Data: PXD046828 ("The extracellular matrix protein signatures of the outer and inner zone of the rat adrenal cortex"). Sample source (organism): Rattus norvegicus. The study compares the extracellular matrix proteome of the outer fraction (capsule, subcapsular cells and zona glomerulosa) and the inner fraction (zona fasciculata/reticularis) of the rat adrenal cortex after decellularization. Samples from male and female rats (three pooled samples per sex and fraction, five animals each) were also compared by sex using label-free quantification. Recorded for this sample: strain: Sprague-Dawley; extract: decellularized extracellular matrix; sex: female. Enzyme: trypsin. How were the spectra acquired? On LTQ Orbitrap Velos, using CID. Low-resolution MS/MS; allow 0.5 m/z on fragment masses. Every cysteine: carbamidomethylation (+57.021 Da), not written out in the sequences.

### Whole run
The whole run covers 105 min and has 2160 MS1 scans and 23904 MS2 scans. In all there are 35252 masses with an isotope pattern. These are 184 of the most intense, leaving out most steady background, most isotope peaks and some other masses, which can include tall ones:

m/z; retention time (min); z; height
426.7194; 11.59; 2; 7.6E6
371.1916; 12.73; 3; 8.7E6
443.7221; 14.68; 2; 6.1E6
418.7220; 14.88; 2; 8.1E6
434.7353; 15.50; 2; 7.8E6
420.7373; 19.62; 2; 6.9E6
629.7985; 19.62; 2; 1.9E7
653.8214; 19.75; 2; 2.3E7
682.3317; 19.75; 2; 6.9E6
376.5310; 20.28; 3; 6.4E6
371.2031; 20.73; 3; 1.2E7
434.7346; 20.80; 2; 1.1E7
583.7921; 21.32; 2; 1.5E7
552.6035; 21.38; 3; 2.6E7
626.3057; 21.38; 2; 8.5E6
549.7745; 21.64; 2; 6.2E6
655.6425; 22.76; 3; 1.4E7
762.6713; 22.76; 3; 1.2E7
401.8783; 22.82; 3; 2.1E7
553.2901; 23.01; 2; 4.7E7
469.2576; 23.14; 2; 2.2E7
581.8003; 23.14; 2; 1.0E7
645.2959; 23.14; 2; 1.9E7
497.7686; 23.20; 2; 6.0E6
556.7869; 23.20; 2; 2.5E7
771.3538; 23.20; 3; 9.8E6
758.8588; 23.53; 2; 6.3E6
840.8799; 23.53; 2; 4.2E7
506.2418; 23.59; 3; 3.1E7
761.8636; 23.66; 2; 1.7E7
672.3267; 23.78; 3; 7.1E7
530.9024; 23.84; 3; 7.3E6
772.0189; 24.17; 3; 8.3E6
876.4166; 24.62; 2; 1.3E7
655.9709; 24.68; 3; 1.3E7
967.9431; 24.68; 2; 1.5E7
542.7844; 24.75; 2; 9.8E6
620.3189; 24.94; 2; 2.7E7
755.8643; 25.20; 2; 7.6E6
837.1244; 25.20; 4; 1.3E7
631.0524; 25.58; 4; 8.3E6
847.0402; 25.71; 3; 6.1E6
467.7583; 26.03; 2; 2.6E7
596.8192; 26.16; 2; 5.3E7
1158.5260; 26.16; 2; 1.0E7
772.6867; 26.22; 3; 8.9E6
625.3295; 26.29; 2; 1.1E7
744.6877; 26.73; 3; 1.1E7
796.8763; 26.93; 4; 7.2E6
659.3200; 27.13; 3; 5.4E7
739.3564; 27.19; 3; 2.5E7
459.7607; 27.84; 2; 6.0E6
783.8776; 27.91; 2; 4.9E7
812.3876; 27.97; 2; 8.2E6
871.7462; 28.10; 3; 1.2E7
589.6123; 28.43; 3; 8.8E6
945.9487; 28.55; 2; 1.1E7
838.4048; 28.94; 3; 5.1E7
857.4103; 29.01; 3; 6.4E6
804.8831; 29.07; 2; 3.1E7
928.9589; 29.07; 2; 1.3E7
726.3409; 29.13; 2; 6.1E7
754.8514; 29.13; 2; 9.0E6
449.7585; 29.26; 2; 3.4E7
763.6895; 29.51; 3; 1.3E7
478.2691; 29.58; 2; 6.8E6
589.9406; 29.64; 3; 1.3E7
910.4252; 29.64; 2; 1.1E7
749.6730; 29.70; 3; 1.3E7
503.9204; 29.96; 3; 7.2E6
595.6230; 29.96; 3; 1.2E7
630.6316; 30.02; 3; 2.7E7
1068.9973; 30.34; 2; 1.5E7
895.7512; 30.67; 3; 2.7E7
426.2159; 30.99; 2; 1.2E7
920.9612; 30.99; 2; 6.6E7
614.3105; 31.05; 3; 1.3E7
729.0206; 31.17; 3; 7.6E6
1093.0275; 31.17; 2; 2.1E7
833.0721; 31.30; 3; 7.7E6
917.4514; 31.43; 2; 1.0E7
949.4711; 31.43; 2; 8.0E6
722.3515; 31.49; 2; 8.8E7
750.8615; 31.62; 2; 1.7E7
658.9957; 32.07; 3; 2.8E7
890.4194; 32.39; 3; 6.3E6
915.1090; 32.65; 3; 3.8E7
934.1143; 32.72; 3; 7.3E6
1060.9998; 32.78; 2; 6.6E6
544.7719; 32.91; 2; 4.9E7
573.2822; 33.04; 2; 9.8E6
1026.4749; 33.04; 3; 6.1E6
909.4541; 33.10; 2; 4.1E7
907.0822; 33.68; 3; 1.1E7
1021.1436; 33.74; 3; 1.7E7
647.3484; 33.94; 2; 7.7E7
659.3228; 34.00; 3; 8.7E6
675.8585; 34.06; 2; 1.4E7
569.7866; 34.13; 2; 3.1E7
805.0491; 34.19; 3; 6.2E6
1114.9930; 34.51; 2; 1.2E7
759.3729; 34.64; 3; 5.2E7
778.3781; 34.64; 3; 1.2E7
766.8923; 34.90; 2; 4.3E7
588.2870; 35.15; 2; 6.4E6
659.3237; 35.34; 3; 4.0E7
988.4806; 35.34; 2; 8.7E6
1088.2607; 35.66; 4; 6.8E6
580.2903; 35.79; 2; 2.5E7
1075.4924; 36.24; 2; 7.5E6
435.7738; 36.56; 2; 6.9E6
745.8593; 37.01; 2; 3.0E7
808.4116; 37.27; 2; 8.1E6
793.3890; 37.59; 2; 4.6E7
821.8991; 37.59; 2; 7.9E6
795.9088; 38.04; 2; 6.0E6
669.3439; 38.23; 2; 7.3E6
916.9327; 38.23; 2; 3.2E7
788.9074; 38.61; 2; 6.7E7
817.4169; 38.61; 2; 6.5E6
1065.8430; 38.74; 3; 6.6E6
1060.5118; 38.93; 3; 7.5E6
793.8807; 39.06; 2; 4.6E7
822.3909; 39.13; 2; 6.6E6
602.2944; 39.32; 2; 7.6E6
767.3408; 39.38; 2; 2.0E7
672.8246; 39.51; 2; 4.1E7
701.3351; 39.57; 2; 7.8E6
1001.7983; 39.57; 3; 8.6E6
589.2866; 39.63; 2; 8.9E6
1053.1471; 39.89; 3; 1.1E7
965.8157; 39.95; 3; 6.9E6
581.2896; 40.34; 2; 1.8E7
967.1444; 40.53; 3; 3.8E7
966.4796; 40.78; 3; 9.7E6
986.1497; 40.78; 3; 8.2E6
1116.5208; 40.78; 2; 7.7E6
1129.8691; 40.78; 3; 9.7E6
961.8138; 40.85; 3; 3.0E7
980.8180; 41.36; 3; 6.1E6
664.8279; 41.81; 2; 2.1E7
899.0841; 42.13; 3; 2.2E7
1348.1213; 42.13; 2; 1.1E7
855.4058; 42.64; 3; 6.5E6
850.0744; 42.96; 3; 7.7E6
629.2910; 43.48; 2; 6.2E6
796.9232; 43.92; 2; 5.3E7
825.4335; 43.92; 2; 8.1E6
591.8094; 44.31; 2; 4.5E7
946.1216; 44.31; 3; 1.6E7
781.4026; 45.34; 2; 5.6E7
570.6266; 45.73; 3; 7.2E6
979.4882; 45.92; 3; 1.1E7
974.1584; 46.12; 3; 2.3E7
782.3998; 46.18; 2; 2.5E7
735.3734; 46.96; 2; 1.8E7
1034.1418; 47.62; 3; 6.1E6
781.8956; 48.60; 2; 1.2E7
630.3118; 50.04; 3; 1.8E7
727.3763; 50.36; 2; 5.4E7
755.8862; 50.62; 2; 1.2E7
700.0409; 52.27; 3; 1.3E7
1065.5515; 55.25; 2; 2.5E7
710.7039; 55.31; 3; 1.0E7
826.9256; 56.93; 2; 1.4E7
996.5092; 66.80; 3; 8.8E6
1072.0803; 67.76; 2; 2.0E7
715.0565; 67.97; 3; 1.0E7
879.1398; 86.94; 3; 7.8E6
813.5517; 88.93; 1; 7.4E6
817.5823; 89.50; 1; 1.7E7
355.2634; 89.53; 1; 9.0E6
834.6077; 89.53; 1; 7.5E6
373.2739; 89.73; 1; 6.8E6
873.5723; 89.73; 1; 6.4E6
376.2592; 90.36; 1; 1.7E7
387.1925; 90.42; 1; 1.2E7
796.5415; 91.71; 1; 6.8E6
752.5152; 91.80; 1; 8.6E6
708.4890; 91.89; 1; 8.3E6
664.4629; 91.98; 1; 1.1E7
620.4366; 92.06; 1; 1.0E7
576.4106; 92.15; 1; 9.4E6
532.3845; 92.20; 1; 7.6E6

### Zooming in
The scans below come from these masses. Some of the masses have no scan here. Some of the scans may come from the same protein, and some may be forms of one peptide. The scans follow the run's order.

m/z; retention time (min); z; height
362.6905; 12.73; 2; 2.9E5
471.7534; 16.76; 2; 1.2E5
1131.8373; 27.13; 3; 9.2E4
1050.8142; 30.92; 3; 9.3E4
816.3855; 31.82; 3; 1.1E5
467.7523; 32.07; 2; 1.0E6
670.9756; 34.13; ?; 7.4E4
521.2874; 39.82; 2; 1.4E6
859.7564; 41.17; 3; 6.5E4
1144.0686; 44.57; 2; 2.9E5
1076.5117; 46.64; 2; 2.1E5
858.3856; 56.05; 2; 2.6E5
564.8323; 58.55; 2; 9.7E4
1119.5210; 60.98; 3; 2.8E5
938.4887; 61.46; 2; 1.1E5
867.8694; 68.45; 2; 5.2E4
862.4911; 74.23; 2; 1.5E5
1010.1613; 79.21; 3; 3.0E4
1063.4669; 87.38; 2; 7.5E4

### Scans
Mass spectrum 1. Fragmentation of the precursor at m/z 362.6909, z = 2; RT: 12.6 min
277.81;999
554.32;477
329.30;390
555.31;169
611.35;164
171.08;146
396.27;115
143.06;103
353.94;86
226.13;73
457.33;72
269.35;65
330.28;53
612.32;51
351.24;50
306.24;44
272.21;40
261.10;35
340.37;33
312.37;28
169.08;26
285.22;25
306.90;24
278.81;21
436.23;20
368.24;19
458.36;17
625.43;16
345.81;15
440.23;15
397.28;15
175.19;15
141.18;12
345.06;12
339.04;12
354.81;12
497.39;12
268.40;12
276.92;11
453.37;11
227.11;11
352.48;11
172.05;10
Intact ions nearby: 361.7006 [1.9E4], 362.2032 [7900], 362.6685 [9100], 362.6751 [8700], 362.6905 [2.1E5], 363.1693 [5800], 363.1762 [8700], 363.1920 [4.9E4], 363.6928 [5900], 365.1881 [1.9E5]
Peaks accounted for: {"353.94": "parent-H2O^2", "226.13": "b2", "272.21": "y2"}
Shortlist: {"[Gln->pyro-Glu]-QNGGIPR": "70%", "something else": "30%"}
From: Uncharacterized protein (Q9QXL5), if the peptide is right

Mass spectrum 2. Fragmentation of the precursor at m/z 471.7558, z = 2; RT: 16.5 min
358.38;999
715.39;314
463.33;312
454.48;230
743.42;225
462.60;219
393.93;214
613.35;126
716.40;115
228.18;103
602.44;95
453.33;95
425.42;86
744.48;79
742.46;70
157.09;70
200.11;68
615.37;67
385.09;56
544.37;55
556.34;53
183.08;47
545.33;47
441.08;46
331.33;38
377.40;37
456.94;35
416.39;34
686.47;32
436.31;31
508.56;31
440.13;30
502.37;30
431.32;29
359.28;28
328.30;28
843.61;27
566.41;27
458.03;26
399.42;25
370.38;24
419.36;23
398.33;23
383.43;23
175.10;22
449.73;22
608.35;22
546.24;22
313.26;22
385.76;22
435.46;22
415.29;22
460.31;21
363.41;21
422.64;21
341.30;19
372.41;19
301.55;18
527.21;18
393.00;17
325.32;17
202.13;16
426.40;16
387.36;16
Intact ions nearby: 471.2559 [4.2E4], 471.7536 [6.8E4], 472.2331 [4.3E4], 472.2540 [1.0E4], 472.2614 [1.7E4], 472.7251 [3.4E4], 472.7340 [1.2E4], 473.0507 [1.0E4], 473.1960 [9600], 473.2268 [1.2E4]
Peaks accounted for: {"743.42": "y8", "462.60": "parent-H2O^2", "744.48": "y8 M+1", "157.09": "y1-H2O", "200.11": "b2", "615.37": "y6", "544.37": "y5", "183.08": "b2-NH3", "416.39": "y4", "686.47": "y7", "328.30": "b4", "566.41": "b7-H2O", "398.33": "y4-H2O", "175.10": "y1"}
Shortlist: {"AQGAAQGAIR": "90%"}
From: Laminin subunit beta-2 (Lamb2, P15800)

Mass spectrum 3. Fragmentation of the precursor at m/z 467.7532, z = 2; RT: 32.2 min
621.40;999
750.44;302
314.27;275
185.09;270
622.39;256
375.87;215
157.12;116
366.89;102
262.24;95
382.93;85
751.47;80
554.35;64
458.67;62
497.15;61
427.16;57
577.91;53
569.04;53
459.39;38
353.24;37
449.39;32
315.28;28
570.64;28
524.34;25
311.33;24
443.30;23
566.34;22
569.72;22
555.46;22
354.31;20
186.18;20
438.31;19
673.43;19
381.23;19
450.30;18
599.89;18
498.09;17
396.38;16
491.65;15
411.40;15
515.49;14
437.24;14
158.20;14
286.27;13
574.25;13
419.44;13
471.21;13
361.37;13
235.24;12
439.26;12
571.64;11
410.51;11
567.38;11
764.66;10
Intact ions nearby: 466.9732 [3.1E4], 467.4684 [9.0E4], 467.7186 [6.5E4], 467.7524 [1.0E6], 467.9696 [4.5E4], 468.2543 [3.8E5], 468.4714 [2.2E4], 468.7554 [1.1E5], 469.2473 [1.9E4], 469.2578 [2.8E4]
Peaks accounted for: {"621.40": "y5", "750.44": "y6", "314.27": "b3", "185.09": "b2", "622.39": "y5 M+1", "375.87": "y6^2", "157.12": "y1-H2O or a2", "366.89": "y6-H2O^2", "262.24": "y2", "751.47": "y6 M+1", "524.34": "y4", "311.33": "y5^2"}
Shortlist: {"ALEPYVSR": "98%"}
From: Collagen type IV alpha 3 chain (Col4a3, A0ABK0LX72)

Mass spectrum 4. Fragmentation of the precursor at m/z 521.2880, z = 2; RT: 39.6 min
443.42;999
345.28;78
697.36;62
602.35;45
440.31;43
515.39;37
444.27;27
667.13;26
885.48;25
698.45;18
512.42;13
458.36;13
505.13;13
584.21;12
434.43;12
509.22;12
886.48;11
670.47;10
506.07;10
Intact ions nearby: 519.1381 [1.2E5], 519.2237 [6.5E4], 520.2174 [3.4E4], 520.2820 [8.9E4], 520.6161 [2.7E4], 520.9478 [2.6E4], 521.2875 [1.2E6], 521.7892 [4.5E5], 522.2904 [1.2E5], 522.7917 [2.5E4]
Peaks accounted for: {"443.42": "y9^2", "345.28": "y3", "602.35": "y6", "515.39": "y5", "885.48": "y9", "458.36": "y4", "886.48": "y9 M+1"}
Shortlist: {"GVP[Oxidation]GLSGLP[Oxidation]GR": "70%", "something else": "30%"}
From: Collagen type IV alpha 3 chain (Col4a3, A0ABK0LX72), if the peptide is right

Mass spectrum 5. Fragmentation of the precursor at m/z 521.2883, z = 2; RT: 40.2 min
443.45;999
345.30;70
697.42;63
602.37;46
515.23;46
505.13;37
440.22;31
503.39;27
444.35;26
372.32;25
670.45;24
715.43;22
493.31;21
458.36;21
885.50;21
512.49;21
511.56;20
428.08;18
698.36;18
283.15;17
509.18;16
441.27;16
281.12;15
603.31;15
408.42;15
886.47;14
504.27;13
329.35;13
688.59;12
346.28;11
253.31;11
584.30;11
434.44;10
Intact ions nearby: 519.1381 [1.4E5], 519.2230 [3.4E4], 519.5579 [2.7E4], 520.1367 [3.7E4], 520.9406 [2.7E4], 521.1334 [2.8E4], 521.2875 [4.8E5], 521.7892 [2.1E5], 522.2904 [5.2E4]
Peaks accounted for: {"443.45": "y9^2", "345.30": "y3", "602.37": "y6", "515.23": "y5", "715.43": "y7", "458.36": "y4", "885.50": "y9", "512.49": "parent-H2O^2", "603.31": "y6 M+1", "886.47": "y9 M+1"}
Shortlist: {"GVP[Oxidation]GLSGLP[Oxidation]GR": "75%", "something else": "25%"}
From: Collagen type IV alpha 3 chain (Col4a3, A0ABK0LX72), if the peptide is right

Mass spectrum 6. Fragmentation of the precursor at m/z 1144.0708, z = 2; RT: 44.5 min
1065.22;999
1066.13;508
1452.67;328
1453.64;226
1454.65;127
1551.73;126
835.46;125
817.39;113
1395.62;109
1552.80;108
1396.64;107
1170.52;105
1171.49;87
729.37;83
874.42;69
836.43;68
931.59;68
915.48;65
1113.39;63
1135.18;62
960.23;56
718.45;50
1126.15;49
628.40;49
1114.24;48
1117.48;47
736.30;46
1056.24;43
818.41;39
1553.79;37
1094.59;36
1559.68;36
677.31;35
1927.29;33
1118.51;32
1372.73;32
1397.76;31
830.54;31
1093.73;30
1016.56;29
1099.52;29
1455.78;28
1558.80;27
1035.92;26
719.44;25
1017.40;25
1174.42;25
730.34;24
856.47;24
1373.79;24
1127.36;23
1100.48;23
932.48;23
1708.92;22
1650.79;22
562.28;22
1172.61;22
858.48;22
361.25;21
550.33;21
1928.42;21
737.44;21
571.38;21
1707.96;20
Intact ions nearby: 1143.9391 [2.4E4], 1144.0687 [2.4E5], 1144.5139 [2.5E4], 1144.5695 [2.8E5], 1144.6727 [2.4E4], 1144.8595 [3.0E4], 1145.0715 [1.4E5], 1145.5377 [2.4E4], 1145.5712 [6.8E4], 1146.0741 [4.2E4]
Peaks accounted for: {"1065.22": "y23^2", "1452.67": "y15", "1453.64": "y15 M+1", "1551.73": "y16", "835.46": "b10", "817.39": "b10-H2O", "1395.62": "y14", "1552.80": "y16 M+1", "1396.64": "y14 M+1", "1170.52": "y12", "1171.49": "y12 M+1", "729.37": "y7", "874.42": "b11-H2O", "836.43": "b10 M+1", "931.59": "y20^2", "915.48": "y9", "1113.39": "y11", "1135.18": "parent-H2O^2", "628.40": "y6", "1114.24": "y11 M+1", "1117.48": "b13", "736.30": "b9", "1118.51": "b13 M+1", "1372.73": "b16", "1093.73": "y24^2", "1099.52": "b13-H2O", "1558.80": "b18", "1174.42": "b14", "730.34": "y7 M+1", "1373.79": "b16 M+1", "1708.92": "y18 M+1", "1650.79": "y17", "562.28": "b7-H2O", "858.48": "y8", "361.25": "y3", "737.44": "b9 M+1", "571.38": "y5", "1707.96": "y18"}
Shortlist: {"TGPP[Oxidation]GPGGVVGPQGPTGETGPIGER": "65%", "something else": "35%"}
From: Collagen alpha-1(XI) chain (Col11a1, P20909), if the peptide is right

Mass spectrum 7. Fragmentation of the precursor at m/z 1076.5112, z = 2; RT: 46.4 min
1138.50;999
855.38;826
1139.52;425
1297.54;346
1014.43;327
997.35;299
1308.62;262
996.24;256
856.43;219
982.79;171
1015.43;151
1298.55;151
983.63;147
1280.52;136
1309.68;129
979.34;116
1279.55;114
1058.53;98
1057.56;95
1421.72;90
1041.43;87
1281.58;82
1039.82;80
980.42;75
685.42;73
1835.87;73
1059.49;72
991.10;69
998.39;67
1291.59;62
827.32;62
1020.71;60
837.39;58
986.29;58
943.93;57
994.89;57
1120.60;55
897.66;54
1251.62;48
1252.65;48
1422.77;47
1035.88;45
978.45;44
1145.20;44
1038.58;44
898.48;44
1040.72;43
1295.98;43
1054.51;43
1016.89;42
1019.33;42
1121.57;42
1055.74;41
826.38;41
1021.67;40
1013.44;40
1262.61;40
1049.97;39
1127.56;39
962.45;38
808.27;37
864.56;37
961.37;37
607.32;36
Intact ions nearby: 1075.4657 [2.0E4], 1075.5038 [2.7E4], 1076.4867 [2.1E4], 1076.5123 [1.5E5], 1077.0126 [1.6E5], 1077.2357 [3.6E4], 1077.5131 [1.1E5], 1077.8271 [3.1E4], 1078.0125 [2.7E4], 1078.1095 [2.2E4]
Peaks accounted for: {"1138.50": "y12", "855.38": "y9", "1139.52": "y12 M+1", "1297.54": "b14", "1014.43": "b11", "997.35": "b11-NH3", "1308.62": "y14", "856.43": "y9 M+1", "1015.43": "b11 M+1", "1298.55": "b14 M+1", "1280.52": "b14-NH3", "1309.68": "y14 M+1", "1279.55": "b14-H2O", "1421.72": "y15", "1281.58": "b14-NH3 M+1", "685.42": "y7", "1835.87": "b20", "991.10": "y21^2", "998.39": "b11-NH3 M+1", "1291.59": "y14-NH3", "827.32": "b9-NH3", "837.39": "y9-H2O", "1120.60": "y12-H2O", "1251.62": "y13", "1422.77": "y15 M+1", "826.38": "b9-H2O", "1127.56": "b12"}
Shortlist: {"GNSGENGDIGLP[Oxidation]GLP[Oxidation]GPP[Oxidation]GTP[Oxidation]GK": "35%", "something else": "65%"}
From: Collagen type IV alpha 3 chain (Col4a3, A0ABK0LX72), if the peptide is right

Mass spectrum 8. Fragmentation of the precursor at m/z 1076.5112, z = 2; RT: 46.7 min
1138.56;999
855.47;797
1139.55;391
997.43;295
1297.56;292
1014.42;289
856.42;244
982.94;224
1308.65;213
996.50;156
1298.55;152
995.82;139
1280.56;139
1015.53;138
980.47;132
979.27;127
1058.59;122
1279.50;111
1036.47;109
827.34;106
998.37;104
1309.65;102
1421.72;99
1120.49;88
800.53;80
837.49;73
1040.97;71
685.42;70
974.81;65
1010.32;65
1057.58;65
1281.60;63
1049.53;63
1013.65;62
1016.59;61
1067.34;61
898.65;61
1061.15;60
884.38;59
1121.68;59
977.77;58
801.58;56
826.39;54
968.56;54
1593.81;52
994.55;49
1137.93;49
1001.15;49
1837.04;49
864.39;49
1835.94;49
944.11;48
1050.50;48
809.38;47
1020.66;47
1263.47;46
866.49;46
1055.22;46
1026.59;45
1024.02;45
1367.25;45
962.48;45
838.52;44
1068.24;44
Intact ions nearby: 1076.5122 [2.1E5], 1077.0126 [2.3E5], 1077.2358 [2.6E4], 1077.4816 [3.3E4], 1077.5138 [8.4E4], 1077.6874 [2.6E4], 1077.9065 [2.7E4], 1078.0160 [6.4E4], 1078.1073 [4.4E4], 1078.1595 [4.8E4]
Peaks accounted for: {"1138.56": "y12", "855.47": "y9", "1139.55": "y12 M+1", "997.43": "b11-NH3", "1297.56": "b14", "1014.42": "b11", "856.42": "y9 M+1", "1308.65": "y14", "996.50": "b11-H2O", "1298.55": "b14 M+1", "1280.56": "b14-NH3", "1015.53": "b11 M+1", "1279.50": "b14-H2O", "827.34": "b9-NH3", "998.37": "b11-NH3 M+1", "1309.65": "y14 M+1", "1421.72": "y15", "1120.49": "y12-H2O", "685.42": "y7", "1281.60": "b14-NH3 M+1", "884.38": "b10-NH3", "1121.68": "y12-H2O M+1", "826.39": "b9-H2O", "968.56": "y10", "1593.81": "y17", "1837.04": "b20 M+1", "1835.94": "b20"}
Shortlist: {"GNSGENGDIGLP[Oxidation]GLP[Oxidation]GPP[Oxidation]GTP[Oxidation]GK": "35%", "something else": "65%"}
From: Collagen type IV alpha 3 chain (Col4a3, A0ABK0LX72), if the peptide is right

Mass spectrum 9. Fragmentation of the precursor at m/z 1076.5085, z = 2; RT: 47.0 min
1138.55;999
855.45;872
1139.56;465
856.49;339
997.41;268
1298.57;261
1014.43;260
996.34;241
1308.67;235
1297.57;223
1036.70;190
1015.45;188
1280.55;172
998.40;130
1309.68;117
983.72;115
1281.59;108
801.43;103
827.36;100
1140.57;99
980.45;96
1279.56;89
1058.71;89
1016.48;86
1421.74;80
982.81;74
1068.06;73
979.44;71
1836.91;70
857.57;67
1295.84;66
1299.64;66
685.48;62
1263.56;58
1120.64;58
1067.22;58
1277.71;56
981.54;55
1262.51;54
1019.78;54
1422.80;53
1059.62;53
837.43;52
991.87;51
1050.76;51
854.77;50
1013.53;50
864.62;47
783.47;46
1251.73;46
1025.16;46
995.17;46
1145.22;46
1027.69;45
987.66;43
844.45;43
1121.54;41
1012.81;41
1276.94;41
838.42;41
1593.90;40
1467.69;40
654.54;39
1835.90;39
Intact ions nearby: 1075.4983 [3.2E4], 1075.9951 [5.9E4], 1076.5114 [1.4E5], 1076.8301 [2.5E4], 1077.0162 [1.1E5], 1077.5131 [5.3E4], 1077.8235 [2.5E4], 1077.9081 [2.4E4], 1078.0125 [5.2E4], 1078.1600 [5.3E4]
Peaks accounted for: {"1138.55": "y12", "855.45": "y9", "1139.56": "y12 M+1", "856.49": "y9 M+1", "997.41": "b11-NH3", "1014.43": "b11", "996.34": "b11-H2O", "1308.67": "y14", "1297.57": "b14", "1015.45": "b11 M+1", "1280.55": "b14-NH3", "998.40": "b11-NH3 M+1", "1309.68": "y14 M+1", "1281.59": "b14-NH3 M+1", "827.36": "b9-NH3", "1279.56": "b14-H2O", "1421.74": "y15", "1836.91": "y19", "685.48": "y7", "1120.64": "y12-H2O", "1422.80": "y15 M+1", "837.43": "y9-H2O", "1251.73": "y13", "844.45": "b9", "1593.90": "y17", "1467.69": "b16", "1835.90": "b20"}
Shortlist: {"GNSGENGDIGLP[Oxidation]GLP[Oxidation]GPP[Oxidation]GTP[Oxidation]GK": "65%", "something else": "35%"}
From: Collagen type IV alpha 3 chain (Col4a3, A0ABK0LX72), if the peptide is right

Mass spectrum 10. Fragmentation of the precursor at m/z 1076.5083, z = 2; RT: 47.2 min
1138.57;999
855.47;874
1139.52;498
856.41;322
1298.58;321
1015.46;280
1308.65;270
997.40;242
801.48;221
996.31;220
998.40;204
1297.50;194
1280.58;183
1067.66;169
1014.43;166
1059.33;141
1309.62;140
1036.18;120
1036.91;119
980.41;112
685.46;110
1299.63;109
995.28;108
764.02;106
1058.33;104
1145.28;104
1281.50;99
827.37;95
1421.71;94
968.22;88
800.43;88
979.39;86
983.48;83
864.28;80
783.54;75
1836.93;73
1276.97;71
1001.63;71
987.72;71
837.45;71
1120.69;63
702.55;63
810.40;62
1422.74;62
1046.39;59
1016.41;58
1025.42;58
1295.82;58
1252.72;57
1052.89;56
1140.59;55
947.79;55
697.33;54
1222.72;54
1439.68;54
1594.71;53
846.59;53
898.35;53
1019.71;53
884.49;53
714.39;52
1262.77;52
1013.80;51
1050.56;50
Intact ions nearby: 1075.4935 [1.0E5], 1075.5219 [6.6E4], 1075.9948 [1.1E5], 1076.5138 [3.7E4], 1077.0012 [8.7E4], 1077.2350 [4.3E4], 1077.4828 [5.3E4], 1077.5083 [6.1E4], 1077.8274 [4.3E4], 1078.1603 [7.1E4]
Peaks accounted for: {"1138.57": "y12", "855.47": "y9", "1139.52": "y12 M+1", "856.41": "y9 M+1", "1308.65": "y14", "997.40": "b11-NH3", "1297.50": "b14", "1280.58": "b14-NH3", "1067.66": "parent-H2O^2", "1014.43": "b11", "1309.62": "y14 M+1", "685.46": "y7", "1281.50": "b14-NH3 M+1", "827.37": "b9-NH3", "1421.71": "y15", "1836.93": "y19", "837.45": "y9-H2O", "1120.69": "y12-H2O", "1422.74": "y15 M+1", "1025.42": "y11", "1439.68": "a16"}
Shortlist: {"GNSGENGDIGLP[Oxidation]GLP[Oxidation]GPP[Oxidation]GTP[Oxidation]GK": "35%", "something else": "65%"}
From: Collagen type IV alpha 3 chain (Col4a3, A0ABK0LX72), if the peptide is right

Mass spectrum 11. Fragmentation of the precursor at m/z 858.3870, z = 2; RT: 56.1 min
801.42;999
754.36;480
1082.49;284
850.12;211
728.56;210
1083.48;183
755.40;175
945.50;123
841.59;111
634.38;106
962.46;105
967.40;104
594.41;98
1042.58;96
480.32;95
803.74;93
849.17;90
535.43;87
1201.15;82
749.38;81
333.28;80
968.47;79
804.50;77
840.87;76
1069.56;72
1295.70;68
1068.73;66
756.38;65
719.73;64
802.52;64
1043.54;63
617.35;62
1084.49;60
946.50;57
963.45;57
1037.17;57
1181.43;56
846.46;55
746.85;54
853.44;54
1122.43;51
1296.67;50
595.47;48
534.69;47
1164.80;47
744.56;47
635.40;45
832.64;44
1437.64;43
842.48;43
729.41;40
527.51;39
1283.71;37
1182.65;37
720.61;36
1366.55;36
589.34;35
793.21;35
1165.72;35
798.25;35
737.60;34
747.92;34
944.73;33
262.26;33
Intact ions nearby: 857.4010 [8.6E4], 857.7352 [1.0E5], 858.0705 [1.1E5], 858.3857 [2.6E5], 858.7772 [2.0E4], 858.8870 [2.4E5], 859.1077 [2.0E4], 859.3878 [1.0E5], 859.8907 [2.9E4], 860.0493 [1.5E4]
Peaks accounted for: {"801.42": "y13^2", "754.36": "y6", "1082.49": "y9", "728.56": "y12^2", "1083.48": "y9 M+1", "755.40": "y6 M+1", "945.50": "b8-NH3", "634.38": "b5", "962.46": "b8", "967.40": "y8", "594.41": "y5", "480.32": "y4", "535.43": "b4", "749.38": "b6", "333.28": "y3", "968.47": "y8 M+1", "1295.70": "y11", "617.35": "b5-NH3", "946.50": "b8-NH3 M+1", "963.45": "b8 M+1", "846.46": "b7-NH3", "853.44": "y7", "1122.43": "b9", "1296.67": "y11 M+1", "595.47": "y5 M+1", "635.40": "b5 M+1", "1366.55": "b11-NH3", "262.26": "y2"}
Shortlist: {"LFCNVDNVCNFASR": "99%"}
From: Collagen type IV alpha 3 chain (Col4a3, A0ABK0LX72)

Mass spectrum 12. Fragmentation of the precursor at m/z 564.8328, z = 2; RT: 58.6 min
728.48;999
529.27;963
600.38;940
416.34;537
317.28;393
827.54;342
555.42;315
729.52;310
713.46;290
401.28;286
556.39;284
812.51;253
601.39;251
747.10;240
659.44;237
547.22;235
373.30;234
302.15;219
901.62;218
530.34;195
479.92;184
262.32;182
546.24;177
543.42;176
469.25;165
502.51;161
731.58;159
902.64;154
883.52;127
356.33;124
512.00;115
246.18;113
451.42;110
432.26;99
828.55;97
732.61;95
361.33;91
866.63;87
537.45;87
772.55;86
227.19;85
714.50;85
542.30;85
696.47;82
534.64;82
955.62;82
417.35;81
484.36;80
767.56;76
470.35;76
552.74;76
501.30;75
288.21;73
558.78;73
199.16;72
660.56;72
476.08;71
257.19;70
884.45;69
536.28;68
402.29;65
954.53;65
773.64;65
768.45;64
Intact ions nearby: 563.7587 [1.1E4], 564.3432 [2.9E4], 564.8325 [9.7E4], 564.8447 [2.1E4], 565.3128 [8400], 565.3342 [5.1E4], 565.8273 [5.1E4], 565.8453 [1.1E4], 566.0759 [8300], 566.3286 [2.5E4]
Peaks accounted for: {"728.48": "y7", "529.27": "b5 or y5", "600.38": "y6", "416.34": "y4", "317.28": "y3", "827.54": "y8", "555.42": "parent-H2O^2", "729.52": "y7 M+1", "713.46": "b7", "401.28": "b4", "812.51": "b8", "601.39": "y6 M+1", "373.30": "a4", "302.15": "b3", "479.92": "y9^2", "883.52": "b9", "246.18": "y2", "828.55": "y8 M+1", "714.50": "b7 M+1", "696.47": "b7-NH3", "417.35": "y4 M+1", "501.30": "a5", "884.45": "b9 M+1", "402.29": "b4 M+1", "954.53": "b10"}
Shortlist: {"LGMVQAIVAAR": "99%"}
From: Laminin subunit beta-2 (Lamb2, P15800)

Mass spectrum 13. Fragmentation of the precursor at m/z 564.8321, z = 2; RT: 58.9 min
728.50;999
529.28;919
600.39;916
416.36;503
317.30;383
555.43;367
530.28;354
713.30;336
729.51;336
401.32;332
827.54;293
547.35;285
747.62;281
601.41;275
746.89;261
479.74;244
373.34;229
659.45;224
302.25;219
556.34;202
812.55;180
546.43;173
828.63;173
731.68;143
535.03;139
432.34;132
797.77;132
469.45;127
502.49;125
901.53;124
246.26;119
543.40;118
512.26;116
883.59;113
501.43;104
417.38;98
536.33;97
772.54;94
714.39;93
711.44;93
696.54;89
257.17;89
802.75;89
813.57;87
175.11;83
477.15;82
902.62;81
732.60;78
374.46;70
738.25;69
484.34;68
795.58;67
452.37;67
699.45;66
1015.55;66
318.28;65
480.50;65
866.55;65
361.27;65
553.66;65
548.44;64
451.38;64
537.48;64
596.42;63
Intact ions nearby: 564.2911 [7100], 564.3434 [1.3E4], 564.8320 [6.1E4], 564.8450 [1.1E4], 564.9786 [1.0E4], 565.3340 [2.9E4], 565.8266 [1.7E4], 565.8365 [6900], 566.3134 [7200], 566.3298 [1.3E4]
The same precursor as scan 12 and at about the same time. Recurring here: that scan's b8, b9, y2, y3, y4, y7, y8 and y9^2.
Peaks accounted for: {"728.50": "y7", "529.28": "y5 or b5", "600.39": "y6 or b6", "416.36": "y4", "317.30": "y3", "555.43": "parent-H2O^2", "729.51": "y7 M+1", "401.32": "b4", "827.54": "y8", "479.74": "y9^2", "373.34": "a4", "302.25": "b3", "812.55": "b8", "828.63": "y8 M+1", "246.26": "y2", "883.59": "b9", "417.38": "y4 M+1", "711.44": "y7-NH3", "813.57": "b8 M+1", "175.11": "y1", "795.58": "b8-NH3", "1015.55": "y10", "866.55": "b9-NH3"}
Shortlist: {"LGMVQAIVAAR": "99%"}
From: Laminin subunit beta-2 (Lamb2, P15800)

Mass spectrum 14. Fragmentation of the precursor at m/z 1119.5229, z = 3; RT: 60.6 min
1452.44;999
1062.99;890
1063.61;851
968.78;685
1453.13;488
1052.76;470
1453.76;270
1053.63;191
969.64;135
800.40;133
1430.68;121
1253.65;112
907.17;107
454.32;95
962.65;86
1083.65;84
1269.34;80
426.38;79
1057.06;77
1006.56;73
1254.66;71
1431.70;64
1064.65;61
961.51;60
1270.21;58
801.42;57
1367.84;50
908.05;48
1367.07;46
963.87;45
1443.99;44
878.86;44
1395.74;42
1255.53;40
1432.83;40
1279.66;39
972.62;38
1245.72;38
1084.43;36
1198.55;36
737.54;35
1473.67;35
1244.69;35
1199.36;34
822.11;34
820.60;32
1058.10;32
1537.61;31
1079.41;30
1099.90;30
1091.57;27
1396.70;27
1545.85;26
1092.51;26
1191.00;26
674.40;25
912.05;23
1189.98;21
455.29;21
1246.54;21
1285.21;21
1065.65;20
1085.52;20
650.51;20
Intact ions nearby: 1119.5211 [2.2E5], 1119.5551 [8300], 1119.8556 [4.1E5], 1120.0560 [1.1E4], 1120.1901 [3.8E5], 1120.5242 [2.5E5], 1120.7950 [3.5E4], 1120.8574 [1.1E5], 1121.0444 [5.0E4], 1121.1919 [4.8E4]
Peaks accounted for: {"1452.44": "y29^2", "1062.99": "y32^3", "968.78": "y29^3", "1052.76": "y21^2", "1430.68": "y14", "1253.65": "b13", "907.17": "y18^2", "454.32": "b5", "962.65": "y29-H2O^3", "1269.34": "y25^2", "1254.66": "b13 M+1", "1431.70": "y14 M+1", "961.51": "y9", "1367.07": "y27^2", "1395.74": "y28^2", "1198.55": "b25^2", "1244.69": "y12", "1545.85": "y15", "455.29": "b5 M+1"}
Shortlist: {"GLP[Oxidation]GLP[Oxidation]GPVGTCDPGHP[Oxidation]GPDGEP[Oxidation]GIP[Oxidation]EVGFP[Oxidation]GAR": "35%", "something else": "65%"}
From: Collagen type IV alpha 3 chain (Col4a3, A0ABK0LX72), if the peptide is right

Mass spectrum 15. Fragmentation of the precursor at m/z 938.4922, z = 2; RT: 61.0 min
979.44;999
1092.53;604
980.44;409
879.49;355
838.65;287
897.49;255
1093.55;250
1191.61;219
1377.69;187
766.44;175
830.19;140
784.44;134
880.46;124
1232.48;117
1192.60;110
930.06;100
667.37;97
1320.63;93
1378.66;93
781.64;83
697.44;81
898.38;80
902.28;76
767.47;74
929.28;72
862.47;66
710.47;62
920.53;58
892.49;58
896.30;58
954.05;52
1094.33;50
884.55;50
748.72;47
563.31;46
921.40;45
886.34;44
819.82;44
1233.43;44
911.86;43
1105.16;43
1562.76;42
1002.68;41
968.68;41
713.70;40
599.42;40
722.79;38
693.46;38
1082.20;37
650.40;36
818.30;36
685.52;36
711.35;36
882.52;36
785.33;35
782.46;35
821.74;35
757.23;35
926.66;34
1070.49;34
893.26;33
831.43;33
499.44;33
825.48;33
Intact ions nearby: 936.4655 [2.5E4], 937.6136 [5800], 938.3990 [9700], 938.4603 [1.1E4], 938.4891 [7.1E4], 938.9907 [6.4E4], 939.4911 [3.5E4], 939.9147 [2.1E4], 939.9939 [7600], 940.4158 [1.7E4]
Peaks accounted for: {"979.44": "y9", "1092.53": "y10", "980.44": "y9 M+1", "879.49": "b9-H2O", "838.65": "y16^2", "897.49": "b9", "1093.55": "y10 M+1", "1191.61": "y11", "1377.69": "y13", "766.44": "b8-H2O", "784.44": "b8", "1192.60": "y11 M+1", "667.37": "b7-H2O", "1320.63": "y12", "1378.66": "y13 M+1", "898.38": "b9 M+1", "563.31": "y5", "1562.76": "y15", "882.52": "y8", "785.33": "b8 M+1"}
Shortlist: {"TVLGQGEVLPTAFEASEK": "99%"}
From: Tubulointerstitial nephritis antigen-like (Tinagl1, Q9EQT5)

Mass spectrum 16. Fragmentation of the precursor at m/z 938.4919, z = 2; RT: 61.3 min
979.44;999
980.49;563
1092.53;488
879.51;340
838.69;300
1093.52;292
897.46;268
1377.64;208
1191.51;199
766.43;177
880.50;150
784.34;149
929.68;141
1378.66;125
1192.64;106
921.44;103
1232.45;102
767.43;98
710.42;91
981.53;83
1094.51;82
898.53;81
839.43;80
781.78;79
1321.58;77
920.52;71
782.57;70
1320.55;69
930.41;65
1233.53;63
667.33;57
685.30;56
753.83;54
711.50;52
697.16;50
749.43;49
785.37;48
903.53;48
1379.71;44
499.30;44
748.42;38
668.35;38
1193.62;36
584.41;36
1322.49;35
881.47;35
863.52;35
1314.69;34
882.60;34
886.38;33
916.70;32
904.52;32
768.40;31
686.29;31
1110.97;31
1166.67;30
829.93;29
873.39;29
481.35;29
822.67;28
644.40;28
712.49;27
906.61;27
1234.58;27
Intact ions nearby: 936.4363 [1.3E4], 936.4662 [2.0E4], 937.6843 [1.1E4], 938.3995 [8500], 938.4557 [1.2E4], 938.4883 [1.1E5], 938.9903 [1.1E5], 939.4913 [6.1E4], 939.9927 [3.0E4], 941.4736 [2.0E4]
The same precursor as scan 15 and at about the same time. Shared peaks include scan 15's b8, b9, y9, y10, y11, y12, y13 and y16^2.
Peaks accounted for: {"979.44": "y9", "980.49": "y9 M+1", "1092.53": "y10", "879.51": "b9-H2O", "838.69": "y16^2", "1093.52": "y10 M+1", "897.46": "b9", "1377.64": "y13", "1191.51": "y11", "766.43": "b8-H2O", "880.50": "b9-H2O M+1", "784.34": "b8", "929.68": "parent-H2O^2", "1378.66": "y13 M+1", "1192.64": "y11 M+1", "710.42": "y6", "898.53": "b9 M+1", "1320.55": "y12", "667.33": "b7-H2O", "685.30": "b7", "711.50": "y6 M+1", "785.37": "b8 M+1", "499.30": "b5", "686.29": "b7 M+1", "1166.67": "b12"}
Shortlist: {"TVLGQGEVLPTAFEASEK": "99%"}
From: Tubulointerstitial nephritis antigen-like (Tinagl1, Q9EQT5)

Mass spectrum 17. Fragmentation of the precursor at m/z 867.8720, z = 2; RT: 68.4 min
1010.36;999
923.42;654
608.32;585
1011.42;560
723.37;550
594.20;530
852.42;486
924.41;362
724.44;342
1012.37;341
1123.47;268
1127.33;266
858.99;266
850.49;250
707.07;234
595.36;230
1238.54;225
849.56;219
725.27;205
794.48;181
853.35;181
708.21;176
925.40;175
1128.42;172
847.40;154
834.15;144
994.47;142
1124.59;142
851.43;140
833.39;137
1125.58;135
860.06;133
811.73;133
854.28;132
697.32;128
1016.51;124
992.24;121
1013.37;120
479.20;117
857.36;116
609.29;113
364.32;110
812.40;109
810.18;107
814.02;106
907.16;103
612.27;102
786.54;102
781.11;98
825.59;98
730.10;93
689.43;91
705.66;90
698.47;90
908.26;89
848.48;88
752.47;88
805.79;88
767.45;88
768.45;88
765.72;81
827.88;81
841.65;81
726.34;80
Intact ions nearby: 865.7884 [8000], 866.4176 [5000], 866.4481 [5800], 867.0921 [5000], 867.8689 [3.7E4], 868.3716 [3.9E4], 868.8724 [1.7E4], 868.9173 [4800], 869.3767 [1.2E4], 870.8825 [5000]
Peaks accounted for: {"1010.36": "y9", "923.42": "y8", "608.32": "y5", "1011.42": "y9 M+1", "723.37": "y6", "594.20": "b5-H2O", "852.42": "y7", "924.41": "y8 M+1", "1123.47": "y10", "858.99": "parent-H2O^2", "595.36": "b5-H2O M+1", "1238.54": "y11", "725.27": "b6", "853.35": "y7 M+1", "994.47": "b9-H2O", "1124.59": "y10 M+1", "697.32": "a6", "479.20": "b4-H2O", "609.29": "y5 M+1", "812.40": "b7", "612.27": "b5", "726.34": "b6 M+1"}
Shortlist: {"EGFYDLSAEDPFGCK": "99%"}
From: Laminin subunit beta-1 (Lamb1, A0A8I5ZQ25)

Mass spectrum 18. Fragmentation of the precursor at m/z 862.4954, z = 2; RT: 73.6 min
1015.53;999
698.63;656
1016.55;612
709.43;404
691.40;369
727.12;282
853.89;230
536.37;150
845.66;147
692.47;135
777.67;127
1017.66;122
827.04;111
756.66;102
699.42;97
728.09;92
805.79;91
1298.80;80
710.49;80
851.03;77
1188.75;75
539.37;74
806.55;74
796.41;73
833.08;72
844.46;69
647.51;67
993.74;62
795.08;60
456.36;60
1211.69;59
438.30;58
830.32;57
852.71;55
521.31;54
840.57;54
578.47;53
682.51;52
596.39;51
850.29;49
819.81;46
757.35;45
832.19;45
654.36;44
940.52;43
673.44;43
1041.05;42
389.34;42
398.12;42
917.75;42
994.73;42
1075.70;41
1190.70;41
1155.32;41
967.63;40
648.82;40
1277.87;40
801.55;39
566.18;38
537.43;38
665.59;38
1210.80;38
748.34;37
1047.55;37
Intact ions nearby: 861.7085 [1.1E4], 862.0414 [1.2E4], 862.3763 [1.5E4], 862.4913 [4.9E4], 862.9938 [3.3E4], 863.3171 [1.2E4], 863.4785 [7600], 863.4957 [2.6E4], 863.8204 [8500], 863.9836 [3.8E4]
Peaks accounted for: {"1015.53": "y9", "698.63": "y13^2", "1016.55": "y9 M+1", "709.43": "b8", "691.40": "b8-H2O", "727.12": "y14^2", "536.37": "y4", "845.66": "y7", "692.47": "b8-H2O M+1", "777.67": "y15^2", "1298.80": "y12", "710.49": "b8 M+1", "1188.75": "b13", "539.37": "b6", "521.31": "b6-H2O", "578.47": "b7-H2O", "596.39": "b7", "389.34": "y3", "1075.70": "b12", "537.43": "y4 M+1"}
Shortlist: {"GLTGPP[Oxidation]GLP[Oxidation]GPVIFTLR": "70%", "something else": "30%"}
From: Collagen type IV alpha 3 chain (Col4a3, A0ABK0LX72), if the peptide is right

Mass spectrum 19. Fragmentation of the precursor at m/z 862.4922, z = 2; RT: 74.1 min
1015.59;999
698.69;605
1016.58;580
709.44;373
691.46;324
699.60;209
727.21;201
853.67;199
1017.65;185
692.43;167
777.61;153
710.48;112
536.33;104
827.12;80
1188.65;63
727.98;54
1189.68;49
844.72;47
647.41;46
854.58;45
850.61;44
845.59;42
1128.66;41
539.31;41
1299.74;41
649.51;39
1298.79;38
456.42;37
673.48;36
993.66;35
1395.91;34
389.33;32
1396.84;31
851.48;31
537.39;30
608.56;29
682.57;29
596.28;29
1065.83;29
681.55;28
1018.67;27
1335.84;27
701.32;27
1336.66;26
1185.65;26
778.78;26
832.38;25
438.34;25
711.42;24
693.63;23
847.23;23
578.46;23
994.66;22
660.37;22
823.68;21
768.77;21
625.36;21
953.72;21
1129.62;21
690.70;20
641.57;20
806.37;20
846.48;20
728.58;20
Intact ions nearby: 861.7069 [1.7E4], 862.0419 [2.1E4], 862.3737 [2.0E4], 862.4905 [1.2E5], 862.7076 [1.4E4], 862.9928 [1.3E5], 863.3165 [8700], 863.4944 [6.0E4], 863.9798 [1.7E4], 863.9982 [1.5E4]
Peaks accounted for: {"1015.59": "y9", "698.69": "y13^2", "1016.58": "y9 M+1", "709.44": "b8", "691.46": "b8-H2O", "727.21": "y14^2", "853.67": "parent-H2O^2", "692.43": "b8-H2O M+1", "777.61": "y15^2", "710.48": "b8 M+1", "536.33": "y4", "1188.65": "b13", "1189.68": "b13 M+1", "1128.66": "y10", "539.31": "b6", "649.51": "y5", "1298.79": "y12", "1395.91": "y13", "389.33": "y3", "1396.84": "y13 M+1", "537.39": "y4 M+1", "596.28": "b7", "1335.84": "b14", "1336.66": "b14 M+1", "1185.65": "y11", "1129.62": "y10 M+1"}
Shortlist: {"GLTGPP[Oxidation]GLP[Oxidation]GPVIFTLR": "50%", "GLTGPP[Oxidation]GLPGP[Oxidation]VIFTLR": "20%", "something else": "30%"}
From: Collagen type IV alpha 3 chain (Col4a3, A0ABK0LX72), if the peptide is right

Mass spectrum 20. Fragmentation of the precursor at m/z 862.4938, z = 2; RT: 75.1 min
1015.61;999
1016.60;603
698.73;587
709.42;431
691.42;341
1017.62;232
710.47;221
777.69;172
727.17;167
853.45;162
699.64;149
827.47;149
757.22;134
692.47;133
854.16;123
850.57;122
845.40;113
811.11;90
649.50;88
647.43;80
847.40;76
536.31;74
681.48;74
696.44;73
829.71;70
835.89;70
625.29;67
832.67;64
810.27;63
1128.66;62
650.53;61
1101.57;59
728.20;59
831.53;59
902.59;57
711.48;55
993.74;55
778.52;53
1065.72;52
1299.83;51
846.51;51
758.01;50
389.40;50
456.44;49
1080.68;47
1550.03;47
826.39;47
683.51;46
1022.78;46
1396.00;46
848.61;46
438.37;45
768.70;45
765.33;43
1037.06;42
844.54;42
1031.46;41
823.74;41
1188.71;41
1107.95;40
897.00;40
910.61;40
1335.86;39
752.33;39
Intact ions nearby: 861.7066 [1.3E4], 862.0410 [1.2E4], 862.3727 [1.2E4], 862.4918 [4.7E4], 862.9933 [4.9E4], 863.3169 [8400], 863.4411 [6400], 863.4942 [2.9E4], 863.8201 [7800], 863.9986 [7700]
Peaks accounted for: {"1015.61": "y9", "1016.60": "y9 M+1", "698.73": "y13^2", "709.42": "b8", "691.42": "b8-H2O", "710.47": "b8 M+1", "777.69": "y15^2", "727.17": "y14^2", "853.45": "parent-H2O^2", "827.47": "y7-H2O", "692.47": "b8-H2O M+1", "845.40": "y7", "649.50": "y5", "536.31": "y4", "681.48": "a8", "1128.66": "y10", "902.59": "y8", "846.51": "y7 M+1", "389.40": "y3", "1188.71": "b13", "1335.86": "b14"}
Shortlist: {"GLTGPP[Oxidation]GLP[Oxidation]GPVIFTLR": "70%", "something else": "30%"}
From: Collagen type IV alpha 3 chain (Col4a3, A0ABK0LX72), if the peptide is right

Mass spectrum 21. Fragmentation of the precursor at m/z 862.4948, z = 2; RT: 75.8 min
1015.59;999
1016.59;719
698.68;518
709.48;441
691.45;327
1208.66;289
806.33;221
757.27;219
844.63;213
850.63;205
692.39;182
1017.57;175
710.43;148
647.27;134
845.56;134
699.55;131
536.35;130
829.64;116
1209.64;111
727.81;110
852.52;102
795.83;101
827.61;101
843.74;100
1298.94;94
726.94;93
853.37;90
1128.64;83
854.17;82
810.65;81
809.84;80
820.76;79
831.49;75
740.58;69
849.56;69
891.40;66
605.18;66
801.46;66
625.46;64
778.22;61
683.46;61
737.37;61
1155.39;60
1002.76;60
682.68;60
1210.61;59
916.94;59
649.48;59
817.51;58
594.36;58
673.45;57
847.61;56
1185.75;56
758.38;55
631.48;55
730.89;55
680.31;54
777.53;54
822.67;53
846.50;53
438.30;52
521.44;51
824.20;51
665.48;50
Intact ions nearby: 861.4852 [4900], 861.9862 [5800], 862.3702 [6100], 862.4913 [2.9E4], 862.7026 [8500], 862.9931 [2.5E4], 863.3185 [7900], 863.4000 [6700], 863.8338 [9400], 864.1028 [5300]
Peaks accounted for: {"1015.59": "y9", "1016.59": "y9 M+1", "698.68": "y13^2", "709.48": "b8", "691.45": "b8-H2O", "692.39": "b8-H2O M+1", "710.43": "b8 M+1", "845.56": "y7", "536.35": "y4", "827.61": "y7-H2O", "726.94": "y14^2", "1128.64": "y10", "649.48": "y5", "1185.75": "y11", "631.48": "y5-H2O", "777.53": "y15^2", "846.50": "y7 M+1", "521.44": "b6-H2O"}
Shortlist: {"GLTGPP[Oxidation]GLP[Oxidation]GPVIFTLR": "65%", "something else": "35%"}
From: Collagen type IV alpha 3 chain (Col4a3, A0ABK0LX72), if the peptide is right

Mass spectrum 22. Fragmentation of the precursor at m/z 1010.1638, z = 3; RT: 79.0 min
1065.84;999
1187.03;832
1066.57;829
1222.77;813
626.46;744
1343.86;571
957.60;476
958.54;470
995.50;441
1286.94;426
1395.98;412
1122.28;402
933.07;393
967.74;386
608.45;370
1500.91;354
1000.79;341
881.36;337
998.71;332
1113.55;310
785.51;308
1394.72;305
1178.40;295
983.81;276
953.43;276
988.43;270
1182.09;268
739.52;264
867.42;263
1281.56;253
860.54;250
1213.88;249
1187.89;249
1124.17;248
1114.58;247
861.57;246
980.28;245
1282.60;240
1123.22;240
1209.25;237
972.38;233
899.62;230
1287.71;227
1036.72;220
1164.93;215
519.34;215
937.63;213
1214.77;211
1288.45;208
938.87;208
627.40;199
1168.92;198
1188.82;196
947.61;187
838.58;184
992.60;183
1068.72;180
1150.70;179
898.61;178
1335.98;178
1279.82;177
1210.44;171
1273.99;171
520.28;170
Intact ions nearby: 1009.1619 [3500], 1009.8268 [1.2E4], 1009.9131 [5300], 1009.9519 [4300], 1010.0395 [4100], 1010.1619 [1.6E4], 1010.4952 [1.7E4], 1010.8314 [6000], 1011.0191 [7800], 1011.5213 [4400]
Peaks accounted for: {"1065.84": "y19^2", "1187.03": "y21^2", "1222.77": "y22^2", "1343.86": "y24^2", "1286.94": "y23^2", "1122.28": "y20^2", "785.51": "b7", "1068.72": "y10", "898.61": "b8"}
Shortlist: {"LTQLEAELTDVQDENFNAN[Deamidated]HALSGLER": "35%", "LTQLEAELTDVQDEN[Deamidated]FNANHALSGLER": "15%", "LTQLEAELTDVQDENFN[Deamidated]ANHALSGLER": "15%", "LTQLEAELTDVQ[Deamidated]DENFNANHALSGLER": "10%", "something else": "25%"}
From: Laminin subunit beta-2 (Lamb2, P15800), if the peptide is right

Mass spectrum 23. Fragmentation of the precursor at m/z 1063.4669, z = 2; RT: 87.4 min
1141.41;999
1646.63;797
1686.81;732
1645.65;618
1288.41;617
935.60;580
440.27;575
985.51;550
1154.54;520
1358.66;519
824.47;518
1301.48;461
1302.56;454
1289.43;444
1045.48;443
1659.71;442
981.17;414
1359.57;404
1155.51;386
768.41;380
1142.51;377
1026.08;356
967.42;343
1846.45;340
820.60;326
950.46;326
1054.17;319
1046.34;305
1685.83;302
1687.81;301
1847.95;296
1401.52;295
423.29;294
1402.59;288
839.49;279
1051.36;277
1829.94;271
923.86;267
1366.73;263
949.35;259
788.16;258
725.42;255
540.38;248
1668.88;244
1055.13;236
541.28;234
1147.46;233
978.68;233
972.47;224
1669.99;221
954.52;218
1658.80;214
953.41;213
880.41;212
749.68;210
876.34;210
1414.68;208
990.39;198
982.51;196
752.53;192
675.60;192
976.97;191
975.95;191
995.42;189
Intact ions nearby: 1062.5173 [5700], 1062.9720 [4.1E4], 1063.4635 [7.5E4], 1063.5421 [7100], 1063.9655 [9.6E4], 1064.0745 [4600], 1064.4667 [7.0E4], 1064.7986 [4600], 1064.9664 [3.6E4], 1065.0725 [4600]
Peaks accounted for: {"1141.41": "y9", "1686.81": "b14", "1645.65": "y13", "1288.41": "y10", "440.27": "y3", "985.51": "b8", "1358.66": "b11", "1289.43": "y10 M+1", "981.17": "y8", "1359.57": "b11 M+1", "768.41": "y6", "1142.51": "y9 M+1", "967.42": "b8-H2O", "1054.17": "parent-H2O^2", "1687.81": "b14 M+1", "1401.52": "y11", "1402.59": "y11 M+1", "725.42": "b6", "1668.88": "b14-H2O", "1669.99": "b14-H2O M+1", "1658.80": "a14"}
Shortlist: {"FTTMPFLFCNVDNVCNF": "99%"}
From: Collagen type IV alpha 3 chain (Col4a3, A0ABK0LX72)

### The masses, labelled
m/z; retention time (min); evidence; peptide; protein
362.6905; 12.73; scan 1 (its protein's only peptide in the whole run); [Gln->pyro-Glu]-QNGGIPR (uncertain); Uncharacterized protein (Q9QXL5), if the peptide is right (rests on one peptide)
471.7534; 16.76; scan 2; AQGAAQGAIR; Lamb2
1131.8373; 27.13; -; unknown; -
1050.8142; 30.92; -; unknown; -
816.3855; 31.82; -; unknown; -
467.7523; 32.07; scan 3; ALEPYVSR; Col4a3
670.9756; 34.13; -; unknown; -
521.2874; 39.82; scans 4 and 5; GVP[Oxidation]GLSGLP[Oxidation]GR (uncertain); Col4a3, if the peptide is right
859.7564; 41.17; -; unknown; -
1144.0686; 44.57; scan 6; TGPP[Oxidation]GPGGVVGPQGPTGETGPIGER (uncertain); Col11a1, if the peptide is right
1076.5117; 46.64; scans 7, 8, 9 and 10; GNSGENGDIGLP[Oxidation]GLP[Oxidation]GPP[Oxidation]GTP[Oxidation]GK (uncertain); Col4a3, if the peptide is right
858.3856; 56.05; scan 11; LFCNVDNVCNFASR; Col4a3
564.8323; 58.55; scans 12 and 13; LGMVQAIVAAR; Lamb2
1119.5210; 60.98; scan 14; GLP[Oxidation]GLP[Oxidation]GPVGTCDPGHP[Oxidation]GPDGEP[Oxidation]GIP[Oxidation]EVGFP[Oxidation]GAR (only a guess); Col4a3, if the peptide is right
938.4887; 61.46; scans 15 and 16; TVLGQGEVLPTAFEASEK; Tinagl1
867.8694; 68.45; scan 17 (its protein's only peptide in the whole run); EGFYDLSAEDPFGCK; Lamb1 (rests on one peptide)
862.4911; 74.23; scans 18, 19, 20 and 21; GLTGPP[Oxidation]GLP[Oxidation]GPVIFTLR (uncertain); Col4a3, if the peptide is right
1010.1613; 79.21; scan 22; LTQLEAELTDVQDENFNAN[Deamidated]HALSGLER (only a guess); Lamb2, if the peptide is right
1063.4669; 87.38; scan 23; FTTMPFLFCNVDNVCNF; Col4a3

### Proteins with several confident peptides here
- Scans 2, 12 and 13: 2 peptides of Laminin subunit beta-2 (Lamb2, P15800). These scans cover residues 1241-1251 and 1620-1629 of its 1801 residues. Scan 22 may belong here too.
- Scans 3, 11 and 23: 3 peptides of Collagen type IV alpha 3 chain (Col4a3, A0ABK0LX72). These scans cover residues 1498-1517 and 1541-1548 of its 1671 residues. Scans 4, 5, 7, 8, 9, 10, 14, 18, 19, 20 and 21 may belong here too.